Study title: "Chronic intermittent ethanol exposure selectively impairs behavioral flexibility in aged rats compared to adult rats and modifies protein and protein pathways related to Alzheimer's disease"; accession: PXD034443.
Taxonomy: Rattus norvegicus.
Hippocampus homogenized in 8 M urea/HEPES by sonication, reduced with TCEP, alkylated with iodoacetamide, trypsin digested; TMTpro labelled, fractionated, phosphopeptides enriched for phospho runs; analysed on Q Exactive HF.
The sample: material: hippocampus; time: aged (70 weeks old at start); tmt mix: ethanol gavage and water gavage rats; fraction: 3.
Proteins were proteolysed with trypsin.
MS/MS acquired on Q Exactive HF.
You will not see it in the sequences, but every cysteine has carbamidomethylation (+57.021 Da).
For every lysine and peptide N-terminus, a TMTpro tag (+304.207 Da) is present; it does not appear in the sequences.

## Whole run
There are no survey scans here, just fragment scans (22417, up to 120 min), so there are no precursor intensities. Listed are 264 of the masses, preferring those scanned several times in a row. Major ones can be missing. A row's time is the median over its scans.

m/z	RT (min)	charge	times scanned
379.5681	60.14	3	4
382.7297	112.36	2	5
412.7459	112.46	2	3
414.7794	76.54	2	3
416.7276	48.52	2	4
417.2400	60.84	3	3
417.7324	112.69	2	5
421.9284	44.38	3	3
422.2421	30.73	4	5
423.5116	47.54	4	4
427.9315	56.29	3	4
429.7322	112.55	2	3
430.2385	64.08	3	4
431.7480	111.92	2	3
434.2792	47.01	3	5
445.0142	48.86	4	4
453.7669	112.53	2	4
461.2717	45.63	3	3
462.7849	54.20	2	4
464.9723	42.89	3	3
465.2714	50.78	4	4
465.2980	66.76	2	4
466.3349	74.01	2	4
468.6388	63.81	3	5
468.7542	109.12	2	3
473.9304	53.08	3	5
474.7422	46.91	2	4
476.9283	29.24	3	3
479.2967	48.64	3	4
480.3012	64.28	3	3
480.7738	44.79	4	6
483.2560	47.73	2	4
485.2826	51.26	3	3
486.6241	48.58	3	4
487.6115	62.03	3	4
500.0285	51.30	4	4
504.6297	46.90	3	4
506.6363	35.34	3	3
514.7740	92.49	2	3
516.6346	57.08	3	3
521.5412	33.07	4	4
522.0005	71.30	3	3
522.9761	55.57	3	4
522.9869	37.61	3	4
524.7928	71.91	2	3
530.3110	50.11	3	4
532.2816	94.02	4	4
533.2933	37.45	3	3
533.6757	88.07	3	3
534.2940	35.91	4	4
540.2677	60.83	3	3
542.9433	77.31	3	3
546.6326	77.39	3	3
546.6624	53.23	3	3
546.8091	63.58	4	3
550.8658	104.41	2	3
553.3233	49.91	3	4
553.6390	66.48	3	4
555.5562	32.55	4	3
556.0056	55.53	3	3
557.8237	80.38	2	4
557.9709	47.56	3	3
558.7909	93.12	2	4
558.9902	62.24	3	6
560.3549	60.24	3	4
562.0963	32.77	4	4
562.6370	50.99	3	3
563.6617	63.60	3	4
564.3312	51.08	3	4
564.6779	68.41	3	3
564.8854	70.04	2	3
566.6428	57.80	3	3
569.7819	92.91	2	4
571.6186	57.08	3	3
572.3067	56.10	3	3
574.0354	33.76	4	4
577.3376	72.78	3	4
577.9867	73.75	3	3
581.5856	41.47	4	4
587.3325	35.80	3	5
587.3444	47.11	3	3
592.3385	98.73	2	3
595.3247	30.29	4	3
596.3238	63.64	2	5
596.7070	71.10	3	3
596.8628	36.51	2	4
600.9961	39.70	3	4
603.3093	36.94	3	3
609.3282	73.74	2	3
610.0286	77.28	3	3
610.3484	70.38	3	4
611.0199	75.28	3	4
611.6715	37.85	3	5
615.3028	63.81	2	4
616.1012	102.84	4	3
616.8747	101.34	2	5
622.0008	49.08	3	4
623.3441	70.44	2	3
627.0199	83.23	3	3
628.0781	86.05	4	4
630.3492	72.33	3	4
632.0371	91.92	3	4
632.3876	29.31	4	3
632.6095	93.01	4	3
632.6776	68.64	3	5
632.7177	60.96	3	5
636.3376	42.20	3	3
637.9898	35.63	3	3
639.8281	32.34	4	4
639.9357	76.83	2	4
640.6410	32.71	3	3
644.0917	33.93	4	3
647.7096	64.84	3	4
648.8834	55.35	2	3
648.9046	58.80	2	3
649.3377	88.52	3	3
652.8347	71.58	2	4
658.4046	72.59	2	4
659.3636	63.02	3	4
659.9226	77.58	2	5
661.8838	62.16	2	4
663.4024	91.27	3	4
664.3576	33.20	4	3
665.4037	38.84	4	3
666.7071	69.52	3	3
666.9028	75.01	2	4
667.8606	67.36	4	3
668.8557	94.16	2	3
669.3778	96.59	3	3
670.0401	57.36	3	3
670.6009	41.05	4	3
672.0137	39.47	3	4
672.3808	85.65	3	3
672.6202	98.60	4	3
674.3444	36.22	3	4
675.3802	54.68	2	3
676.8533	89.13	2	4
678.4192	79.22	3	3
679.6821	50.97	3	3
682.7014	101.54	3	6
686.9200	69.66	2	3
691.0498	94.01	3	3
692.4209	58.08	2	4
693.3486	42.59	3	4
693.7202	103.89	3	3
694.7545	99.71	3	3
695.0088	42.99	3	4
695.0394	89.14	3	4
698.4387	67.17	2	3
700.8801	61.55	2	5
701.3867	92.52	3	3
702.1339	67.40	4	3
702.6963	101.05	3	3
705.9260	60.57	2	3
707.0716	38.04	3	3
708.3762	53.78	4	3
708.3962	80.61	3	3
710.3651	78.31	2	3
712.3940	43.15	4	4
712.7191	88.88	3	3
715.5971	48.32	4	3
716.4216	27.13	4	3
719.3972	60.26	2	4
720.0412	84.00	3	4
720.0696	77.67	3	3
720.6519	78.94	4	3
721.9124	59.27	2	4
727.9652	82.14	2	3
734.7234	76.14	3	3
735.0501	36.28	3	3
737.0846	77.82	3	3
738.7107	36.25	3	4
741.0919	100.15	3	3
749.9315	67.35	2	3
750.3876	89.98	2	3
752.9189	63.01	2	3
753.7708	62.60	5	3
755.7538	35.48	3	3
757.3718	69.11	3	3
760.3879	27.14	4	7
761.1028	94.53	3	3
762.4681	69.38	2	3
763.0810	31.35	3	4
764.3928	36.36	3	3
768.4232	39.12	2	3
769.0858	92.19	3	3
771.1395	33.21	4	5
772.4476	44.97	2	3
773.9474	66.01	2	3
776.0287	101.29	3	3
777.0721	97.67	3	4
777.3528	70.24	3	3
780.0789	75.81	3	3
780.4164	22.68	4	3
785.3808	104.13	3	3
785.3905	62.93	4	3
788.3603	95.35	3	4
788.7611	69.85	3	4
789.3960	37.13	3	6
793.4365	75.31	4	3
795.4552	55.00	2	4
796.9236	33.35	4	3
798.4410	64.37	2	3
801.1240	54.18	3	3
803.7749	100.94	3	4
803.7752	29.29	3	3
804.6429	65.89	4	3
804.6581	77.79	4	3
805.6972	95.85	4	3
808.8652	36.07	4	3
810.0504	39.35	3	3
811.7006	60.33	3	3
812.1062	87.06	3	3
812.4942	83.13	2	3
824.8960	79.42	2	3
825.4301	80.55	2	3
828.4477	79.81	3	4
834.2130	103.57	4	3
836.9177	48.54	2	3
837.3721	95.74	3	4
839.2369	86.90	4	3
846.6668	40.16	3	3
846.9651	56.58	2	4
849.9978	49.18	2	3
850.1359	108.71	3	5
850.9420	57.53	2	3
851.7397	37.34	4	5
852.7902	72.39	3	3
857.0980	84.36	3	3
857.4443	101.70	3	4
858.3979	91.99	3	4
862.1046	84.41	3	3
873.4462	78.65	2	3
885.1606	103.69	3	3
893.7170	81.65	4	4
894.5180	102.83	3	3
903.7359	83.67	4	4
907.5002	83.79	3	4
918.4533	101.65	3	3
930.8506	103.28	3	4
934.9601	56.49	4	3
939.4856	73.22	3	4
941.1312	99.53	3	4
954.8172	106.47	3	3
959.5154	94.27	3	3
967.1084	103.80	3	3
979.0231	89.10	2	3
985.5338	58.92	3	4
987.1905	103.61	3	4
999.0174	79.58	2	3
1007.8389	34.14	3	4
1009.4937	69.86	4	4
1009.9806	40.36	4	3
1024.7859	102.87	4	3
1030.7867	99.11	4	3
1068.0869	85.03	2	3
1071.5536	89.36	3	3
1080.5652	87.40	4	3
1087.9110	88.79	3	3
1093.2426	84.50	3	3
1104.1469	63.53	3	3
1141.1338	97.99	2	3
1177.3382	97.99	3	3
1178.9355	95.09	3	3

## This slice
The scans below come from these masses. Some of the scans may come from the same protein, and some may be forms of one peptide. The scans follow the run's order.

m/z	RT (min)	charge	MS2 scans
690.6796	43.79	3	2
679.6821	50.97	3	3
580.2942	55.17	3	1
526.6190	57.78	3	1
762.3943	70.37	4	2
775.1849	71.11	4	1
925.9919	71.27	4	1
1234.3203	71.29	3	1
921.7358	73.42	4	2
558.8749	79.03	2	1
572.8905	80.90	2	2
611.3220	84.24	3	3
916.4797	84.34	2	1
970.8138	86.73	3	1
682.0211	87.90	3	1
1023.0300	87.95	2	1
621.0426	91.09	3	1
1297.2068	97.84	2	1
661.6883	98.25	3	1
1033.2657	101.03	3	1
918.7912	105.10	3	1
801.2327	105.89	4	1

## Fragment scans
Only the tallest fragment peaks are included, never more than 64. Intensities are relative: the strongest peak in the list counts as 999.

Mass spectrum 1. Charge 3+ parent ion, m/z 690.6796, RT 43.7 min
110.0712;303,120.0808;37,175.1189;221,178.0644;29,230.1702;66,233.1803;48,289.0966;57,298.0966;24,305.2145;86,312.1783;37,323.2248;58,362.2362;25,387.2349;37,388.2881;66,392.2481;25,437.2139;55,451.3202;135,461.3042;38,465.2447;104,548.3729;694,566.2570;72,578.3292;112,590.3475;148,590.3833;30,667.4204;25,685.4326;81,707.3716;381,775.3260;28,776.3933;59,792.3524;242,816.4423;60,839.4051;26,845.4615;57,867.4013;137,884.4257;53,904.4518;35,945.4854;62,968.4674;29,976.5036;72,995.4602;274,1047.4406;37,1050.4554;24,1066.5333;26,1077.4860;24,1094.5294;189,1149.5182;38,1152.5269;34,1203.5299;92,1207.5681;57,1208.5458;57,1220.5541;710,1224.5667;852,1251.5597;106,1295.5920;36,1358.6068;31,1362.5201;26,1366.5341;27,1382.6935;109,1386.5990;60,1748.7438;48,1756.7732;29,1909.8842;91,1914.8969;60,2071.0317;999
Leading candidate: CLECQVMCHPK, 0.99
Annotation:
451.3202,y1
548.3729,y2
685.4326,y3
845.4615,y4
976.5036,y5
465.2447,b1
578.3292,b2
707.3716,b3
867.4013,b4
995.4602,b5
1094.5294,b6
667.4204,y3-H2O
1207.5681,b7-H2O
1208.5458,b7-NH3
839.4051,a4
1066.5333,a6
110.0712,immonium H
305.2145,intact tag

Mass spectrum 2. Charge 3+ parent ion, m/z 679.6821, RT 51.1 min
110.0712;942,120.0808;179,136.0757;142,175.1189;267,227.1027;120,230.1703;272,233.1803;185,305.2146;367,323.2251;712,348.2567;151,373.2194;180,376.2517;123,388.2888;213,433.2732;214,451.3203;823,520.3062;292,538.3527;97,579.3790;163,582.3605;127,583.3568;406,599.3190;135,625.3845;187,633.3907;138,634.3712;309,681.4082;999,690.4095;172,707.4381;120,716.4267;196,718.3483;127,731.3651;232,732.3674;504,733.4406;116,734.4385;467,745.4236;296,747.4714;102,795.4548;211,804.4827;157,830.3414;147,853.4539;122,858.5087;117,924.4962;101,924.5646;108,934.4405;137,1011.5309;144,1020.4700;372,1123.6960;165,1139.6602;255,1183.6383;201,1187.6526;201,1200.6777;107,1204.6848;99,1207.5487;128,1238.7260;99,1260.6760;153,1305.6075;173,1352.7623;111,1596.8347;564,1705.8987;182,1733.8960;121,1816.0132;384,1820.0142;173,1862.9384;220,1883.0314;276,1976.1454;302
Leading candidate: AGSITPWSSQQQAESR, 0.99
Annotation:
175.1189,y1
718.3483,y6
1020.4700,y9
376.2517,b1
433.2732,b2
520.3062,b3
633.3907,b4
734.4385,b5
716.4267,b5-H2O
348.2567,a1
305.2146,intact tag

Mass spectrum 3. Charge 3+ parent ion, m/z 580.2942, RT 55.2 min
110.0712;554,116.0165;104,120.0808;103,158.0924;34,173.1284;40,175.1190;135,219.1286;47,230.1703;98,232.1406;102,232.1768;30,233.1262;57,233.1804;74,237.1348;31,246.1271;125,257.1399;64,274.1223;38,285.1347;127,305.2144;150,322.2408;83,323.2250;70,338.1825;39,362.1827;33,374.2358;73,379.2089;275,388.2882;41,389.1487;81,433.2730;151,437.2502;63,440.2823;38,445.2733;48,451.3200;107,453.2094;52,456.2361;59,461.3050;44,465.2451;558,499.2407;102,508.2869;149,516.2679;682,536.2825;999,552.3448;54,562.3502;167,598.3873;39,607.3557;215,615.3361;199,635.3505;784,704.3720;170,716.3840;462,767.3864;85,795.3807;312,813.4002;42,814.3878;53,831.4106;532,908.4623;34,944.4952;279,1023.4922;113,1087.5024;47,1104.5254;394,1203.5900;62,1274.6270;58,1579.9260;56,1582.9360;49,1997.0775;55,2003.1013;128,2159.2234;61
Leading candidate: CAVCLDTVHFGR, 0.99
Annotation:
175.1190,y1
232.1406,y2
379.2089,y3
516.2679,y4
615.3361,y5
716.3840,y6
831.4106,y7
944.4952,y8
1104.5254,y9
1203.5900,y10
1274.6270,y11
465.2451,b1
536.2825,b2
635.3505,b3
795.3807,b4
908.4623,b5
1023.4922,b6
158.0924,y1-NH3
362.1827,y3-NH3
499.2407,y4-NH3
813.4002,y7-H2O
814.3878,y7-NH3
1087.5024,y9-NH3
437.2502,a1
508.2869,a2
607.3557,a3
767.3864,a4
237.1348,VH internal
246.1271,CL-CO internal
257.1399,HF-CO internal
274.1223,CL internal
285.1347,HF internal
338.1825,TVH internal
389.1487,CLD internal
453.2094,DTVH internal
110.0712,immonium H
120.0808,immonium F
305.2144,intact tag

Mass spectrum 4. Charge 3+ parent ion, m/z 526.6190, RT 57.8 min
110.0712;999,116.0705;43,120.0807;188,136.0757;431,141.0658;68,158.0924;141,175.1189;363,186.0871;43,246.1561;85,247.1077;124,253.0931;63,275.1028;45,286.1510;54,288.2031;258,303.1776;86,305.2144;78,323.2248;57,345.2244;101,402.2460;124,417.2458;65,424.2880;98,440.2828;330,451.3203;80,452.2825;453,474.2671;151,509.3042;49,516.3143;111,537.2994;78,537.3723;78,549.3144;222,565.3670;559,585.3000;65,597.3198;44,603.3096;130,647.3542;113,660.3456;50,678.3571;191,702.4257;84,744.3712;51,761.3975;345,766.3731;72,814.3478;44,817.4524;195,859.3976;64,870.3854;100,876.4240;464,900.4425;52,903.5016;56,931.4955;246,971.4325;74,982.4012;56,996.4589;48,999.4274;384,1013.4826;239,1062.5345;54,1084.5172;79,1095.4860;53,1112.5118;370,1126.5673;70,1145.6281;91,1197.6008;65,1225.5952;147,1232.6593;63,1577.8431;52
Leading candidate: FLHDNMVEIR, 0.99
Annotation:
175.1189,y1
288.2031,y2
417.2458,y3
516.3143,y4
647.3542,y5
761.3975,y6
876.4240,y7
1013.4826,y8
1126.5673,y9
452.2825,b1
565.3670,b2
702.4257,b3
817.4524,b4
931.4955,b5
1062.5345,b6
158.0924,y1-NH3
744.3712,y6-NH3
859.3976,y7-NH3
996.4589,y8-NH3
424.2880,a1
537.3723,a2
903.5016,a5
1577.8431,parent
253.0931,HD internal
110.0712,immonium H
120.0807,immonium F
305.2144,intact tag

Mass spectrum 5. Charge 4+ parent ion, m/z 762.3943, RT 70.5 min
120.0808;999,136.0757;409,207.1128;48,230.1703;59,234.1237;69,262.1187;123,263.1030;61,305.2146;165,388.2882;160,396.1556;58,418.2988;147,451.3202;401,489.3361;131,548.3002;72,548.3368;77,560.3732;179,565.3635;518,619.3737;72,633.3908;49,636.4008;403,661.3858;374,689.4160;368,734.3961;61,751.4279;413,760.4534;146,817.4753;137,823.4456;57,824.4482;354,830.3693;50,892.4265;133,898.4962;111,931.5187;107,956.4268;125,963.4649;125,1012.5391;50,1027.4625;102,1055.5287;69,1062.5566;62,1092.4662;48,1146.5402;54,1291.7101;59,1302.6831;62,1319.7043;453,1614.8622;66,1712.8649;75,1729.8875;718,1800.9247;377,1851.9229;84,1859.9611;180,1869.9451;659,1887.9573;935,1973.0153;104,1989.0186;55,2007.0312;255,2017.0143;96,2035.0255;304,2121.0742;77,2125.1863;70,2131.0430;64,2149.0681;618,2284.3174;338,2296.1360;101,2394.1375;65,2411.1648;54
Leading candidate: LAAEAGNMTRPPTDASFNFDANK, 0.99
Annotation:
451.3202,y1
565.3635,y2
636.4008,y3
751.4279,y4
898.4962,y5
1012.5391,y6
418.2988,b1
489.3361,b2
560.3732,b3
689.4160,b4
760.4534,b5
817.4753,b6
931.5187,b7
1062.5566,b8
1319.7043,b10
1614.8622,b13
1729.8875,b14
1800.9247,b15
1887.9573,b16
2035.0255,b17
2149.0681,b18
2296.1360,b19
2411.1648,b20
548.3368,y2-NH3
619.3737,y3-NH3
734.3961,y4-NH3
1302.6831,b10-NH3
1712.8649,b14-NH3
1869.9451,b16-H2O
2017.0143,b17-H2O
2131.0430,b18-H2O
2394.1375,b20-NH3
1291.7101,a10
1859.9611,a16
2007.0312,a17
2121.0742,a18
234.1237,FN-CO internal
262.1187,FN internal
263.1030,FD internal
120.0808,immonium F
305.2146,intact tag
Probably co-isolated: DAGIYYCLASNNYGM(+15.99)VR, 3+, precursor 763.03. Ions: b3 548.3002, b4 661.3858, b5 824.4482, y8 956.4268, y9 1027.4625

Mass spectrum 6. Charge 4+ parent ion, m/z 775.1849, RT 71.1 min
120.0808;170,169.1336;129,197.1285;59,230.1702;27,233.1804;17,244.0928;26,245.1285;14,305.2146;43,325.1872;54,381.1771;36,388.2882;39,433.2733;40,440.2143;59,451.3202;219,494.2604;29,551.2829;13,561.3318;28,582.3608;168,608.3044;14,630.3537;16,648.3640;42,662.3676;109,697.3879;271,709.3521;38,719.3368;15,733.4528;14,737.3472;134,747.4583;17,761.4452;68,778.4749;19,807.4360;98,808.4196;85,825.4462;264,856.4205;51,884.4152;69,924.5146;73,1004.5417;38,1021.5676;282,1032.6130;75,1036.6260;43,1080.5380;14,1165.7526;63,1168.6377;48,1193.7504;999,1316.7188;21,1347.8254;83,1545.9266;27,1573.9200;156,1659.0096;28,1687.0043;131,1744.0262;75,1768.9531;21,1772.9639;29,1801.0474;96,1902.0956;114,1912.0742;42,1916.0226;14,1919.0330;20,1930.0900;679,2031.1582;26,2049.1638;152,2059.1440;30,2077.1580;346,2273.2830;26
Leading candidate: QQSIKPGPELGGEFPVQDMK, 0.99
Annotation:
451.3202,y1
582.3608,y2
697.3879,y3
825.4462,y4
924.5146,y5
1021.5676,y6
1168.6377,y7
433.2733,b1
561.3318,b2
648.3640,b3
761.4452,b4
1193.7504,b5
1347.8254,b7
1573.9200,b9
1687.0043,b10
1744.0262,b11
1801.0474,b12
1930.0900,b13
2077.1580,b14
2273.2830,b16
807.4360,y4-H2O
808.4196,y4-NH3
1004.5417,y6-NH3
630.3537,b3-H2O
1912.0742,b13-H2O
2059.1440,b14-H2O
733.4528,a4
1165.7526,a5
1545.9266,a9
1659.0096,a10
1902.0956,a13
2049.1638,a14
169.1336,PV-CO internal
197.1285,PV internal
244.0928,QD internal
245.1285,FP internal
325.1872,PVQ internal
381.1771,PGPE internal
440.2143,PVQD internal
494.2604,PGPEL internal
551.2829,PGPELG internal
120.0808,immonium F
305.2146,intact tag

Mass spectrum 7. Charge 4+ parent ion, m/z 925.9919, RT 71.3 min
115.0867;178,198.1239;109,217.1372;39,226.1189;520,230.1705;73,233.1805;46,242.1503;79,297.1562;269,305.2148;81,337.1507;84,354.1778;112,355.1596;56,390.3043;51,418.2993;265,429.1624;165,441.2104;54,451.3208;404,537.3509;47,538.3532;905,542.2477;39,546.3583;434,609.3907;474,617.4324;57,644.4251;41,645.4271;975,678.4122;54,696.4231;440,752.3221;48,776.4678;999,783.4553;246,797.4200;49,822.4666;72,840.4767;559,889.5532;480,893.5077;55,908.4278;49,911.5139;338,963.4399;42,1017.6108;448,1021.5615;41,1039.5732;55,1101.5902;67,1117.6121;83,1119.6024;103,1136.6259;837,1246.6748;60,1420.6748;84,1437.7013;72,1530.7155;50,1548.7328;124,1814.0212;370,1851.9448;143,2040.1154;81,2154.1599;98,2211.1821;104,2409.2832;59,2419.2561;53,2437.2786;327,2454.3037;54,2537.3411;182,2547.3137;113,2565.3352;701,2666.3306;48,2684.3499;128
Leading candidate: LQVMIQPSEDIVRPENGPEQPQAGSSASK, 0.99
Annotation:
451.3208,y1
538.3532,y2
609.3907,y3
696.4231,y4
783.4553,y5
840.4767,y6
911.5139,y7
1039.5732,y8
1136.6259,y9
2684.3499,y23
418.2993,b1
546.3583,b2
645.4271,b3
776.4678,b4
889.5532,b5
1017.6108,b6
1814.0212,b13
2040.1154,b15
2154.1599,b16
2211.1821,b17
2437.2786,b19
2565.3352,b20
678.4122,y4-H2O
822.4666,y6-H2O
893.5077,y7-H2O
1021.5615,y8-H2O
1119.6024,y9-NH3
1246.6748,y10-H2O
2666.3306,y23-H2O
2419.2561,b19-H2O
2547.3137,b20-H2O
390.3043,a1
617.4324,a3
2409.2832,a19
2537.3411,a20
198.1239,QP-CO internal
226.1189,QP internal
242.1503,IQ internal
297.1562,PQA internal
337.1507,PEQ-H2O internal
354.1778,QPQ internal
355.1596,PEQ internal
429.1624,PSED internal
441.2104,PQAGS internal
542.2477,PSEDI internal
305.2148,intact tag

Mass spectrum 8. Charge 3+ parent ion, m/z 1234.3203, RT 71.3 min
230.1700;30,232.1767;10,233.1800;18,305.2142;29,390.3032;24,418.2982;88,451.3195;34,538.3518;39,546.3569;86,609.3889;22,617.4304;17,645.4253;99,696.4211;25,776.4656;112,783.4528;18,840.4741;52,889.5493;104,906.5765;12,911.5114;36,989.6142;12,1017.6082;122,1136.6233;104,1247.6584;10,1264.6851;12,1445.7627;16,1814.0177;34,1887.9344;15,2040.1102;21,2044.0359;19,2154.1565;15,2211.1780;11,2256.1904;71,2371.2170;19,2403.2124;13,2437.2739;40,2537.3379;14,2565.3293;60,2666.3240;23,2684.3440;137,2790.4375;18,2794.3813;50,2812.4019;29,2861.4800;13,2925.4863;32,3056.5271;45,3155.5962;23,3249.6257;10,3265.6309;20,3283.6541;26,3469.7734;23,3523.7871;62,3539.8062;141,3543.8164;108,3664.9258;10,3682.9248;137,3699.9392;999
The same neutral mass as scan 7, in a different charge state and at about the same time. The peaks in common include that scan's y2, y3, y4, y5, y6, y7, y9 and y23.
Leading candidate: LQVMIQPSEDIVRPENGPEQPQAGSSASK, 0.99
Annotation:
451.3195,y1
538.3518,y2
609.3889,y3
696.4211,y4
783.4528,y5
840.4741,y6
911.5114,y7
1136.6233,y9
1264.6851,y10
1887.9344,y16
2044.0359,y17
2256.1904,y19
2371.2170,y20
2684.3440,y23
2812.4019,y24
2925.4863,y25
3056.5271,y26
3155.5962,y27
3283.6541,y28
418.2982,b1
546.3569,b2
645.4253,b3
776.4656,b4
889.5493,b5
1017.6082,b6
1445.7627,b10
1814.0177,b13
2040.1102,b15
2154.1565,b16
2211.1780,b17
2437.2739,b19
2565.3293,b20
2790.4375,b22
2861.4800,b23
1247.6584,y10-NH3
2666.3240,y23-H2O
2794.3813,y24-H2O
3265.6309,y28-H2O
390.3032,a1
617.4304,a3
989.6142,a6
2537.3379,a20
305.2142,intact tag

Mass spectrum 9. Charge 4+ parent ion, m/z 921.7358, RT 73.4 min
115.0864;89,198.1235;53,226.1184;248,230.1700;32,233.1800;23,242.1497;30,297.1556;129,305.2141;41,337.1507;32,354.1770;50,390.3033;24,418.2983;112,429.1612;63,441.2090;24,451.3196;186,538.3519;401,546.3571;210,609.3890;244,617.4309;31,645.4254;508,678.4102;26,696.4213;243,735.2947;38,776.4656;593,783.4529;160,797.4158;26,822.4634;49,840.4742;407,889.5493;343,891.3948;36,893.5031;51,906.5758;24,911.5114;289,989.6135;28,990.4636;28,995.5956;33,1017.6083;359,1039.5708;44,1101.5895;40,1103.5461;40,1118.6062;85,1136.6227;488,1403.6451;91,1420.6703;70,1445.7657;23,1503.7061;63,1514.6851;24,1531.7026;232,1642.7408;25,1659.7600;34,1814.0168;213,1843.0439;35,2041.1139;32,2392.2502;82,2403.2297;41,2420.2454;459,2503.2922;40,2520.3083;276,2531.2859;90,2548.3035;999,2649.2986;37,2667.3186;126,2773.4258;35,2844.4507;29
Relative to scan 7, this peptide measures about 17.02 Da lighter. Recurring here: scan 7's y2, y3, y4, y5, y6, y7, y8 and y9. Moved by the same mass: that scan's b19 to 2420.2454, b20 to 2548.3035, y23 to 2667.3186.
Leading candidate: LQVMIQPSEDIVRPEN(-17.03)GPEQPQAGSSASK, 0.50; LQVMIQPSEDIVRPENGPEQ(-17.03)PQAGSSASK, 0.20
Positional isomers that this scan does not fully resolve.
Annotation, assuming the first:
451.3196,y1
538.3519,y2
609.3890,y3
696.4213,y4
783.4529,y5
840.4742,y6
911.5114,y7
1039.5708,y8
1136.6227,y9
2667.3186,y23
418.2983,b1
546.3571,b2
645.4254,b3
776.4656,b4
889.5493,b5
1017.6083,b6
1445.7657,b10
1814.0168,b13
2420.2454,b19
2548.3035,b20
2773.4258,b22
2844.4507,b23
678.4102,y4-H2O
822.4634,y6-H2O
893.5031,y7-H2O
1118.6062,y9-H2O
2649.2986,y23-H2O
2403.2297,b19-NH3
2531.2859,b20-NH3
390.3033,a1
617.4309,a3
989.6135,a6
2392.2502,a19
2520.3083,a20
198.1235,QP-CO internal
226.1184,QP internal
242.1497,IQ internal
297.1556,PQA internal
354.1770,QPQ internal
429.1612,PSED internal
441.2090,PQAGS internal
305.2141,intact tag

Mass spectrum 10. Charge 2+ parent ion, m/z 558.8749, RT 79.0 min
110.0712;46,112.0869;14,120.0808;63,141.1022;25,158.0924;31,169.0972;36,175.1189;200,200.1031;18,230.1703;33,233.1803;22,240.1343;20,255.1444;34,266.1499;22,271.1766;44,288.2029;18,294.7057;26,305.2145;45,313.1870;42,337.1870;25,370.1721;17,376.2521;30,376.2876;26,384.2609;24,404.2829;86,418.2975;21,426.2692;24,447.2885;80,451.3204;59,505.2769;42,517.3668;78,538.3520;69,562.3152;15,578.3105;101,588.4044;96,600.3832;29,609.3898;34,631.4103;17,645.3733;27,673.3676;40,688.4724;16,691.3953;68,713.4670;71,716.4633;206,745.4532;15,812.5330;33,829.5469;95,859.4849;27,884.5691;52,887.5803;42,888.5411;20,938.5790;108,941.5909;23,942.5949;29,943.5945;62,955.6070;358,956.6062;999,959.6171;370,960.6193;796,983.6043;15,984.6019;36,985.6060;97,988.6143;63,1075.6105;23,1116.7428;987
Leading candidate: VLAQLLR, 0.99
Annotation:
175.1189,y1
288.2029,y2
600.3832,y5
713.4670,y6
404.2829,b1
517.3668,b2
588.4044,b3
716.4633,b4
829.5469,b5
158.0924,y1-NH3
271.1766,y2-NH3
384.2609,y3-NH3
376.2876,a1
688.4724,a4
1116.7428,parent
112.0869,immonium R-NH3
305.2145,intact tag

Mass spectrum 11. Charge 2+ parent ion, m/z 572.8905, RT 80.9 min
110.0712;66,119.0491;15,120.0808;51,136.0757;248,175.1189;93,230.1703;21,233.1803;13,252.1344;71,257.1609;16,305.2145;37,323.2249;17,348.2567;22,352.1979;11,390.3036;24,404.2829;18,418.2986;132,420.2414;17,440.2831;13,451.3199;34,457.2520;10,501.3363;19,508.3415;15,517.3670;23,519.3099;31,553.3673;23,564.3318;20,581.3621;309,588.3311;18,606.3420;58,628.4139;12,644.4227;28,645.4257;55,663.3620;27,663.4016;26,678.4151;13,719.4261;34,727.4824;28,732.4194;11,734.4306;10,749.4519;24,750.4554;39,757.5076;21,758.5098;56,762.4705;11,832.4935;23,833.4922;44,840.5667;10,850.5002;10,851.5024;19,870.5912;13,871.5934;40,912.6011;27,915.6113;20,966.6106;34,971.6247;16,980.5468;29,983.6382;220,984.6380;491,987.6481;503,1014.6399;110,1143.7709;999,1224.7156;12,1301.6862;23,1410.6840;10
Leading candidate: LVQLLVR, 0.90
Annotation:
175.1189,y1
628.4139,y5
727.4824,y6
418.2986,b1
517.3670,b2
645.4257,b3
758.5098,b4
871.5934,b5
257.1609,y2-NH3
390.3036,a1
305.2145,intact tag

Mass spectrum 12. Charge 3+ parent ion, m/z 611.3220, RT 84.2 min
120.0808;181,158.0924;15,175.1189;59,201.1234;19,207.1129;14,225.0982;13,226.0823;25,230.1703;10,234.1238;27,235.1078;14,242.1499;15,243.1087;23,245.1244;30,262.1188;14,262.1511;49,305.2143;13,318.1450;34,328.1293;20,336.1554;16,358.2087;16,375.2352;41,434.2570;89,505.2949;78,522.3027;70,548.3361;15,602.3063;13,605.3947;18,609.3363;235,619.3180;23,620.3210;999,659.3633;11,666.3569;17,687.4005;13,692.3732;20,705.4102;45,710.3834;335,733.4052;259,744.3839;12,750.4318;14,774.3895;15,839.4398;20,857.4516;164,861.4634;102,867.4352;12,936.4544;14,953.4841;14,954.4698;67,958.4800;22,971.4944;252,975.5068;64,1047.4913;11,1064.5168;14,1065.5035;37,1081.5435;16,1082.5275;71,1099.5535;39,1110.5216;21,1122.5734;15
Leading candidate: EADIQNFTSFISR, 0.99
Annotation:
175.1189,y1
262.1511,y2
375.2352,y3
522.3027,y4
609.3363,y5
710.3834,y6
857.4516,y7
971.4944,y8
1099.5535,y9
434.2570,b1
505.2949,b2
620.3210,b3
733.4052,b4
861.4634,b5
975.5068,b6
1122.5734,b7
158.0924,y1-NH3
245.1244,y2-NH3
358.2087,y3-NH3
692.3732,y6-H2O
839.4398,y7-H2O
953.4841,y8-H2O
954.4698,y8-NH3
1081.5435,y9-H2O
1082.5275,y9-NH3
602.3063,b3-H2O
958.4800,b6-NH3
705.4102,a4
201.1234,IS internal
207.1129,SF-CO internal
234.1238,NF-CO internal
235.1078,SF internal
242.1499,IQ internal
243.1087,QN internal
262.1188,NF internal
318.1450,FTS-H2O internal
336.1554,FTS internal
120.0808,immonium F
305.2143,intact tag

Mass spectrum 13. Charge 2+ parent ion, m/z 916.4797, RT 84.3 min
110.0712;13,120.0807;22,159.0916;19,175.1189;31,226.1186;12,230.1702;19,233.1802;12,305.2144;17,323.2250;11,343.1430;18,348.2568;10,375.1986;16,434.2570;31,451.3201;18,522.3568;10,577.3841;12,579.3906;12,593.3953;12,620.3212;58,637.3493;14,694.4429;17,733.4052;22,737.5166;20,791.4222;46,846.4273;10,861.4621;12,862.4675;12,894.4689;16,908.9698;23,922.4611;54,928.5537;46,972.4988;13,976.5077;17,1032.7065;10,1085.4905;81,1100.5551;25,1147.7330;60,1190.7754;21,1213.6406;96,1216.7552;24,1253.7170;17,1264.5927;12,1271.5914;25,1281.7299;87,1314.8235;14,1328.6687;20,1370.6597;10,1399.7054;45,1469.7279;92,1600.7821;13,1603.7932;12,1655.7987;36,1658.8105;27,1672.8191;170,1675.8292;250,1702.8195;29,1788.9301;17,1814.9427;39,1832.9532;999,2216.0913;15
Same neutral mass as scan 12, at another charge and at about the same time. Shared peaks include that scan's b1, b3, b4, b5 and y1.
Leading candidate: EADIQNFTSFISR, 0.90
Annotation:
175.1189,y1
434.2570,b1
620.3212,b3
733.4052,b4
861.4621,b5
120.0807,immonium F
305.2144,intact tag
862.4675,b5 isotope

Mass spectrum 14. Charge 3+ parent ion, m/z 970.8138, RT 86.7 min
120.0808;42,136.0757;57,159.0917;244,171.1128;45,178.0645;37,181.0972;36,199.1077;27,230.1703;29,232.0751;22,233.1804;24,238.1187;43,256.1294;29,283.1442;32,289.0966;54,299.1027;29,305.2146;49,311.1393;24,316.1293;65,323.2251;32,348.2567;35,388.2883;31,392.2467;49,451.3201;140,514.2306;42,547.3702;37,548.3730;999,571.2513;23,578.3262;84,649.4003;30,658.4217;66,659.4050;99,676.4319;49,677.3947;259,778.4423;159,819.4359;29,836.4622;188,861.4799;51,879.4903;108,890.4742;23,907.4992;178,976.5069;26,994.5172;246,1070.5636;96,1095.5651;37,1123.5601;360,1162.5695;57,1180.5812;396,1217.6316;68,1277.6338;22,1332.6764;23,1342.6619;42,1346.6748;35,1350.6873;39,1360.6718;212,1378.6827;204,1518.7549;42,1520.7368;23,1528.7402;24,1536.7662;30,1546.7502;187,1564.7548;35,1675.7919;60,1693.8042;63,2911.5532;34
Leading candidate: SWVTTDEGPTWEFYACQPK, 0.99
Annotation:
451.3201,y1
548.3730,y2
676.4319,y3
836.4622,y4
907.4992,y5
1070.5636,y6
1217.6316,y7
1346.6748,y8
392.2467,b1
578.3262,b2
677.3947,b3
778.4423,b4
879.4903,b5
994.5172,b6
1123.5601,b7
1180.5812,b8
1277.6338,b9
1378.6827,b10
1564.7548,b11
1693.8042,b12
658.4217,y3-H2O
659.4050,y3-NH3
819.4359,y4-NH3
890.4742,y5-NH3
861.4799,b5-H2O
976.5069,b6-H2O
1162.5695,b8-H2O
1360.6718,b10-H2O
1546.7502,b11-H2O
1675.7919,b12-H2O
649.4003,a3
1095.5651,a7
1350.6873,a10
1536.7662,a11
171.1128,PT-CO internal
181.0972,PT-H2O internal
199.1077,PT internal
232.0751,AC internal
238.1187,GPT-H2O internal
256.1294,GPT internal
283.1442,FY-CO internal
289.0966,CQ internal
311.1393,FY internal
316.1293,WE internal
514.2306,PTWE internal
120.0808,immonium F
136.0757,immonium Y
159.0917,immonium W
305.2146,intact tag

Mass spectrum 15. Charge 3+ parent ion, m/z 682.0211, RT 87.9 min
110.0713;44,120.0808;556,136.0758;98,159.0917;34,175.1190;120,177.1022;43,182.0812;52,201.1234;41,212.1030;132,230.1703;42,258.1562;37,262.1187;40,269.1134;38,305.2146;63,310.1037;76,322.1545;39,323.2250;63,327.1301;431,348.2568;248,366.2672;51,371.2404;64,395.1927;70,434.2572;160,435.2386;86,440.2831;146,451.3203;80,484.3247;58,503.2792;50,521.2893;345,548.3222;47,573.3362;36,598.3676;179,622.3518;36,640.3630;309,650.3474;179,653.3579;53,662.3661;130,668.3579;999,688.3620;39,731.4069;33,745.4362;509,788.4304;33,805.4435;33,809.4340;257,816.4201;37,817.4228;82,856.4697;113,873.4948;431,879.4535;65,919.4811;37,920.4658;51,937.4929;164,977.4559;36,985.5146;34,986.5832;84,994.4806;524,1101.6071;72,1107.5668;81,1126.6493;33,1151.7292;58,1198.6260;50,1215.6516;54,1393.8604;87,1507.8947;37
Leading candidate: ESFPNDLQFNILM(+15.99)R, 0.99
Annotation:
175.1190,y1
322.1545,y2
435.2386,y3
548.3222,y4
662.3661,y5
809.4340,y6
937.4929,y7
434.2572,b1
521.2893,b2
668.3579,b3
879.4535,b5
994.4806,b6
1107.5668,b7
258.1562,y2-CH4SO
371.2404,y3-CH4SO
484.3247,y4-CH4SO
598.3676,y5-CH4SO
745.4362,y6-CH4SO
873.4948,y7-CH4SO
920.4658,y7-NH3
986.5832,y8-CH4SO
1101.6071,y9-CH4SO
1215.6516,y10-CH4SO
503.2792,b2-H2O
650.3474,b3-H2O
977.4559,b6-NH3
640.3630,a3
212.1030,PN internal
262.1187,FN internal
327.1301,PND internal
120.0808,immonium F
305.2146,intact tag

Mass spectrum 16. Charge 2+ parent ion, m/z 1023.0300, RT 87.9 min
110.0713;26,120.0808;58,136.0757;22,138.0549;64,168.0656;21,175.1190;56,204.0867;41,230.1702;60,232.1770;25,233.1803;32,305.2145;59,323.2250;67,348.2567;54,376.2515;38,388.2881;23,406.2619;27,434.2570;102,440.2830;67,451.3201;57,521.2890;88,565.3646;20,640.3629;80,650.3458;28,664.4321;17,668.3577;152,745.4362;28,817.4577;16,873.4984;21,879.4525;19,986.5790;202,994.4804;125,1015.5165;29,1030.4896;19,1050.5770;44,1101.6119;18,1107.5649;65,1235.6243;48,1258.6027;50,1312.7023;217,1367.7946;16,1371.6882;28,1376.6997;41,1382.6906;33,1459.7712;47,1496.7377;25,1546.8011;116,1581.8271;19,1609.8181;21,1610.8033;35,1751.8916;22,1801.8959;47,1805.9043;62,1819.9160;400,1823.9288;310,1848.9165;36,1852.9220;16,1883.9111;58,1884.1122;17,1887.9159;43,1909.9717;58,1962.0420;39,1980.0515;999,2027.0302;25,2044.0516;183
Leading candidate: ESFPNDLQFNILM(+15.99)R with an M+1 precursor, 0.99
Annotation:
175.1190,y1
1050.5770,y8
1376.6997,y11
1610.8033,y13
434.2570,b1
521.2890,b2
668.3577,b3
879.4525,b5
994.4804,b6
1107.5649,b7
1235.6243,b8
1382.6906,b9
1496.7377,b10
1609.8181,b11
745.4362,y6-CH4SO
873.4984,y7-CH4SO
986.5790,y8-CH4SO
1101.6119,y9-CH4SO
1312.7023,y11-CH4SO
1459.7712,y12-CH4SO
1546.8011,y13-CH4SO
650.3458,b3-H2O
1852.9220,b13-NH3
406.2619,a1
640.3629,a3
1581.8271,a11
2044.0516,parent
120.0808,immonium F
305.2145,intact tag

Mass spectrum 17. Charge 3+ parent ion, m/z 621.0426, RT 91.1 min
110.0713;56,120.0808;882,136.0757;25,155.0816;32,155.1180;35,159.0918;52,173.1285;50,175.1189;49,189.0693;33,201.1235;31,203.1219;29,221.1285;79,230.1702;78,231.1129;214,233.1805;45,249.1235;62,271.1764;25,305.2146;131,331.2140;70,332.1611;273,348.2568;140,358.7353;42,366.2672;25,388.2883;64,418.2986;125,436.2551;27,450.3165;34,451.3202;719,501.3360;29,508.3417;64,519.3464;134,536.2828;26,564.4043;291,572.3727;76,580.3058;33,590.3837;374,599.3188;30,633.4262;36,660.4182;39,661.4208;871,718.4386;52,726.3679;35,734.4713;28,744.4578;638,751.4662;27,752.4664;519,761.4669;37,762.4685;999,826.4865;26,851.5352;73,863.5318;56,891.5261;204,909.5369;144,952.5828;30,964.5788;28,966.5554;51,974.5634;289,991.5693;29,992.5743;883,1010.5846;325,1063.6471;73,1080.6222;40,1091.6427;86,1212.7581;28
Leading candidate: LTAATFTVMGLK, 0.99
Annotation:
451.3202,y1
564.4043,y2
752.4664,y4
851.5352,y5
952.5828,y6
418.2986,b1
519.3464,b2
590.3837,b3
661.4208,b4
762.4685,b5
909.5369,b6
1010.5846,b7
501.3360,b2-H2O
572.3727,b3-H2O
744.4578,b5-H2O
891.5261,b6-H2O
992.5743,b7-H2O
1091.6427,b8-H2O
633.4262,a4
734.4713,a5
173.1285,TV-CO internal
189.0693,MG internal
201.1235,TV internal
221.1285,TF-CO internal
231.1129,TF-H2O internal
249.1235,TF internal
332.1611,TVM internal
120.0808,immonium F
305.2146,intact tag

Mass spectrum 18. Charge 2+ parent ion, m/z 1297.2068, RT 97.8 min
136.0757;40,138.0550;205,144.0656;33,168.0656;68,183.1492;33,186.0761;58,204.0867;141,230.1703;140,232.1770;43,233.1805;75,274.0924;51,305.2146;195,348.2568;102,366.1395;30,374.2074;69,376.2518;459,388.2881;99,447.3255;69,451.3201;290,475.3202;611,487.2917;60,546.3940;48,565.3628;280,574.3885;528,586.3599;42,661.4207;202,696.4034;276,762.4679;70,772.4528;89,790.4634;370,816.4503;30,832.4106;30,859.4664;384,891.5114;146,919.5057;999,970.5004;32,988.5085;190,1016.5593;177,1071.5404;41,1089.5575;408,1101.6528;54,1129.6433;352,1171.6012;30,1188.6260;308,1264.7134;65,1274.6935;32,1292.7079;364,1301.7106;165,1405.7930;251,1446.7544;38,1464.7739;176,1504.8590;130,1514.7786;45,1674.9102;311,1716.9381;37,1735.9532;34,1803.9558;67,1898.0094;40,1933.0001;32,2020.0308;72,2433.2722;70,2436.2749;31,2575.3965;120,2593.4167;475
Leading candidate: AVVSEEPIYIVTEYMNK, 0.99
Annotation:
451.3201,y1
565.3628,y2
696.4034,y3
859.4664,y4
988.5085,y5
1089.5575,y6
1188.6260,y7
1301.7106,y8
1464.7739,y9
1674.9102,y11
1803.9558,y12
1933.0001,y13
2020.0308,y14
376.2518,b1
475.3202,b2
574.3885,b3
661.4207,b4
790.4634,b5
919.5057,b6
1016.5593,b7
1129.6433,b8
1292.7079,b9
1405.7930,b10
1504.8590,b11
1898.0094,b14
970.5004,y5-H2O
1071.5404,y6-H2O
1171.6012,y7-NH3
1446.7544,y9-H2O
772.4528,b5-H2O
1274.6935,b9-H2O
1716.9381,b13-H2O
348.2568,a1
447.3255,a2
546.3940,a3
762.4679,a5
891.5114,a6
1101.6528,a8
1264.7134,a9
2593.4167,parent
374.2074,PIY internal
487.2917,PIYI internal
586.3599,PIYIV internal
136.0757,immonium Y
305.2146,intact tag

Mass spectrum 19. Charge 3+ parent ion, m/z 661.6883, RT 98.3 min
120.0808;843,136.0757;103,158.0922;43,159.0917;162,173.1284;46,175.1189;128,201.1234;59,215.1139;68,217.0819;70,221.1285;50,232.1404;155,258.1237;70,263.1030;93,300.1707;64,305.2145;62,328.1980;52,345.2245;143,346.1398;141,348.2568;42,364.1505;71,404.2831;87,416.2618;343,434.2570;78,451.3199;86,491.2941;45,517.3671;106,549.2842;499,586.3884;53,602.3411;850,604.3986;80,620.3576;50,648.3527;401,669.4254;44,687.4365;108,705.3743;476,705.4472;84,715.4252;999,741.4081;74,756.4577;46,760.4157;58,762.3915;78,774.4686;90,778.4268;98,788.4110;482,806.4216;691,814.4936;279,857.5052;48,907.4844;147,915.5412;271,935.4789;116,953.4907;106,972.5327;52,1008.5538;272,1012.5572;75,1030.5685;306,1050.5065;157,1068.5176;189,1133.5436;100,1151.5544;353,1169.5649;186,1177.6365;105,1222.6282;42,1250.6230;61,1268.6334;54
Leading candidate: EDVGTFDTVLWAIGR, 0.99
Annotation:
175.1189,y1
232.1404,y2
345.2245,y3
416.2618,y4
602.3411,y5
715.4252,y6
814.4936,y7
915.5412,y8
1030.5685,y9
1177.6365,y10
434.2570,b1
549.2842,b2
648.3527,b3
705.3743,b4
806.4216,b5
953.4907,b6
1068.5176,b7
1169.5649,b8
1268.6334,b9
158.0922,y1-NH3
215.1139,y2-NH3
328.1980,y3-NH3
1012.5572,y9-H2O
788.4110,b5-H2O
935.4789,b6-H2O
1050.5065,b7-H2O
1151.5544,b8-H2O
1250.6230,b9-H2O
620.3576,a3
778.4268,a5
173.1284,TV-CO internal
201.1234,TV internal
217.0819,DT internal
258.1237,WA internal
263.1030,FD internal
300.1707,LW internal
346.1398,TFD-H2O internal
364.1505,TFD internal
120.0808,immonium F
159.0917,immonium W
305.2145,intact tag

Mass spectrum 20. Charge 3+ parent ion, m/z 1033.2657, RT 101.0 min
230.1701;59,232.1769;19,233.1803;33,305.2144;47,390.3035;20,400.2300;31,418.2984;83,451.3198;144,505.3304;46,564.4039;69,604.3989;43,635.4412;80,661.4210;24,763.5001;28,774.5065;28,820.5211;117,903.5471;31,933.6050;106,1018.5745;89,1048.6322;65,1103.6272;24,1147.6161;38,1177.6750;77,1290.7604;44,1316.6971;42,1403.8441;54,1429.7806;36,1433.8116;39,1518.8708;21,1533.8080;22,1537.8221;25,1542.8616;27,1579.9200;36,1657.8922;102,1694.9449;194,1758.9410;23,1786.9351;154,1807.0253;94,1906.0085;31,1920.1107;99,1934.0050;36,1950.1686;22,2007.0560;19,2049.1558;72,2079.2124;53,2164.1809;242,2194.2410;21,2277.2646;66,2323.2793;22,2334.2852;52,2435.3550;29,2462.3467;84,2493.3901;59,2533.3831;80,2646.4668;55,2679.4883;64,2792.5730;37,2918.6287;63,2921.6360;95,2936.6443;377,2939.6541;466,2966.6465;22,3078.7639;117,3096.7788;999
Leading candidate: LSVGLEDEKDLLEDLGQALK, 0.99
Annotation:
451.3198,y1
564.4039,y2
635.4412,y3
763.5001,y4
820.5211,y5
933.6050,y6
1048.6322,y7
1177.6750,y8
1290.7604,y9
1403.8441,y10
1518.8708,y11
418.2984,b1
505.3304,b2
604.3989,b3
661.4210,b4
774.5065,b5
903.5471,b6
1018.5745,b7
1147.6161,b8
1579.9200,b9
1694.9449,b10
390.3035,a1
305.2144,intact tag

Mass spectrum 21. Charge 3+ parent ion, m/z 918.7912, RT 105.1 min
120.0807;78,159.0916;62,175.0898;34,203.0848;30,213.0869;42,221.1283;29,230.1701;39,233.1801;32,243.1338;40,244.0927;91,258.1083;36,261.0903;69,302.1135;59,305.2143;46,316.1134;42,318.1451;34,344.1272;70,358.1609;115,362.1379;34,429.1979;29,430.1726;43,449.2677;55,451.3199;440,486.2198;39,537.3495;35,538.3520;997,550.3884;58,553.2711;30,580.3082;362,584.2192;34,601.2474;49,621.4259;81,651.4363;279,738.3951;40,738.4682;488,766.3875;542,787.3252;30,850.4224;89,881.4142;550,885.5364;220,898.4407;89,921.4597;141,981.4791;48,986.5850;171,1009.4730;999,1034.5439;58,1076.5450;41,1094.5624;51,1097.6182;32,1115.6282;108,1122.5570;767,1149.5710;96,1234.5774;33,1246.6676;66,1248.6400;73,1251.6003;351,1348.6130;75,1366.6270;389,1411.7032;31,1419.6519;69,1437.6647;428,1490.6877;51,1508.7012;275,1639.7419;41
Leading candidate: GSMWDQLEDAAMETFSISK, 0.99
Annotation:
451.3199,y1
538.3520,y2
651.4363,y3
738.4682,y4
885.5364,y5
986.5850,y6
1115.6282,y7
1246.6676,y8
449.2677,b2
580.3082,b3
766.3875,b4
881.4142,b5
1009.4730,b6
1122.5570,b7
1251.6003,b8
1366.6270,b9
1437.6647,b10
1508.7012,b11
1639.7419,b12
1097.6182,y7-H2O
1234.5774,b8-NH3
1348.6130,b9-H2O
1419.6519,b10-H2O
1490.6877,b11-H2O
738.3951,a4
981.4791,a6
1094.5624,a7
175.0898,AM-CO internal
203.0848,AM internal
243.1338,LE internal
244.0927,DQ internal
258.1083,DAA internal
261.0903,ME internal
302.1135,WD internal
316.1134,EDA internal
344.1272,MET-H2O internal
358.1609,LED internal
362.1379,MET internal
429.1979,LEDA internal
430.1726,WDQ internal
486.2198,DQLE internal
120.0807,immonium F
159.0916,immonium W
305.2143,intact tag

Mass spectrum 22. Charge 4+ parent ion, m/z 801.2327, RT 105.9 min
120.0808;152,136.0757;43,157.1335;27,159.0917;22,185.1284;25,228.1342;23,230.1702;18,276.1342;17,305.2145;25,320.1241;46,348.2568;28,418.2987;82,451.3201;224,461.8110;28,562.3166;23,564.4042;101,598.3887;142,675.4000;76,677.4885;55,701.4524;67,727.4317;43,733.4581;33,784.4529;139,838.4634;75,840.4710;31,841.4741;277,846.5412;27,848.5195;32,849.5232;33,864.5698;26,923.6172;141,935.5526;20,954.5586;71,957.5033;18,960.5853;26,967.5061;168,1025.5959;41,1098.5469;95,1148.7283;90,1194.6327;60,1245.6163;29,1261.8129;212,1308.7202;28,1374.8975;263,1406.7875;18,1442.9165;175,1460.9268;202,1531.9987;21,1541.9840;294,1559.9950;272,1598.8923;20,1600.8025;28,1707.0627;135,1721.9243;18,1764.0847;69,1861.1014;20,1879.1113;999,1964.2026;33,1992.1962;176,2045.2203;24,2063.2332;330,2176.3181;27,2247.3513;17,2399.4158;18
Leading candidate: SVKPQILSVFGDIALAIGGEFK, 0.99
Annotation:
451.3201,y1
598.3887,y2
727.4317,y3
784.4529,y4
841.4741,y5
954.5586,y6
1025.5959,y7
923.6172,b3
1148.7283,b5
1261.8129,b6
1374.8975,b7
228.1342,IGG internal
320.1241,FGD internal
120.0808,immonium F
305.2145,intact tag

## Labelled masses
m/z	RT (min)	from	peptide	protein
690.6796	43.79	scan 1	CLECQVMCHPK	Cit
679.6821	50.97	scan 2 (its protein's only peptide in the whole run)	AGSITPWSSQQQAESR	Fbxl17l1 (rests on one peptide)
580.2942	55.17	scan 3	CAVCLDTVHFGR	Cit
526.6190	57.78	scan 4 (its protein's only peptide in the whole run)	FLHDNMVEIR	Lig3 (rests on one peptide)
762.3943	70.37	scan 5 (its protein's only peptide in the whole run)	LAAEAGNMTRPPTDASFNFDANK	Dtnb (rests on one peptide)
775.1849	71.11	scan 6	QQSIKPGPELGGEFPVQDMK	Madd
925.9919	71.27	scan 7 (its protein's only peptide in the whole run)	LQVMIQPSEDIVRPENGPEQPQAGSSASK	Slc6a1 (rests on one peptide)
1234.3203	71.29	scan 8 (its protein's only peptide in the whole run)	LQVMIQPSEDIVRPENGPEQPQAGSSASK	Slc6a1 (rests on one peptide)
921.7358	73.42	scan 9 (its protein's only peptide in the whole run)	LQVMIQPSEDIVRPEN(-17.03)GPEQPQAGSSASK (uncertain)	Slc6a1, if the peptide is right (rests on one peptide)
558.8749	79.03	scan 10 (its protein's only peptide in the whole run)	VLAQLLR	Pcsk1n (rests on one peptide)
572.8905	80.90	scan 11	LVQLLVR	Ctnnb1
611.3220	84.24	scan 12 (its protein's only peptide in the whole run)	EADIQNFTSFISR	Eci1 (rests on one peptide)
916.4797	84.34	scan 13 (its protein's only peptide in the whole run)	EADIQNFTSFISR	Eci1 (rests on one peptide)
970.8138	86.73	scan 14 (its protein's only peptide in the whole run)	SWVTTDEGPTWEFYACQPK	Ntng2 (rests on one peptide)
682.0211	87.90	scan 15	ESFPNDLQFNILM(+15.99)R	Clasp2
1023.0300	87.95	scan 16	ESFPNDLQFNILM(+15.99)R with an M+1 precursor	Clasp2
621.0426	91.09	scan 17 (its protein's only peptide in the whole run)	LTAATFTVMGLK	Slc25a17 (rests on one peptide)
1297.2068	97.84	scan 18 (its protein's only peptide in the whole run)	AVVSEEPIYIVTEYMNK	Fyn (or a close relative) (rests on one peptide)
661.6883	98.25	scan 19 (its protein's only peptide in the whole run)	EDVGTFDTVLWAIGR	Txnrd2 (rests on one peptide)
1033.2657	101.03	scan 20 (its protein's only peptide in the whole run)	LSVGLEDEKDLLEDLGQALK	Cth (rests on one peptide)
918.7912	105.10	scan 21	GSMWDQLEDAAMETFSISK	Madd
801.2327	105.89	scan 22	SVKPQILSVFGDIALAIGGEFK	Kpnb1

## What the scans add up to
- Scans 1 and 3: 2 peptides of Citron rho-interacting kinase (Cit, E9PSL7). These scans cover residues 1402-1413 and 1418-1428 of its 2055 residues.
- Scans 6 and 21: 2 peptides of MAP kinase-activating death domain protein (Madd, O08873). These scans cover residues 1249-1267 and 1488-1507 of its 1602 residues.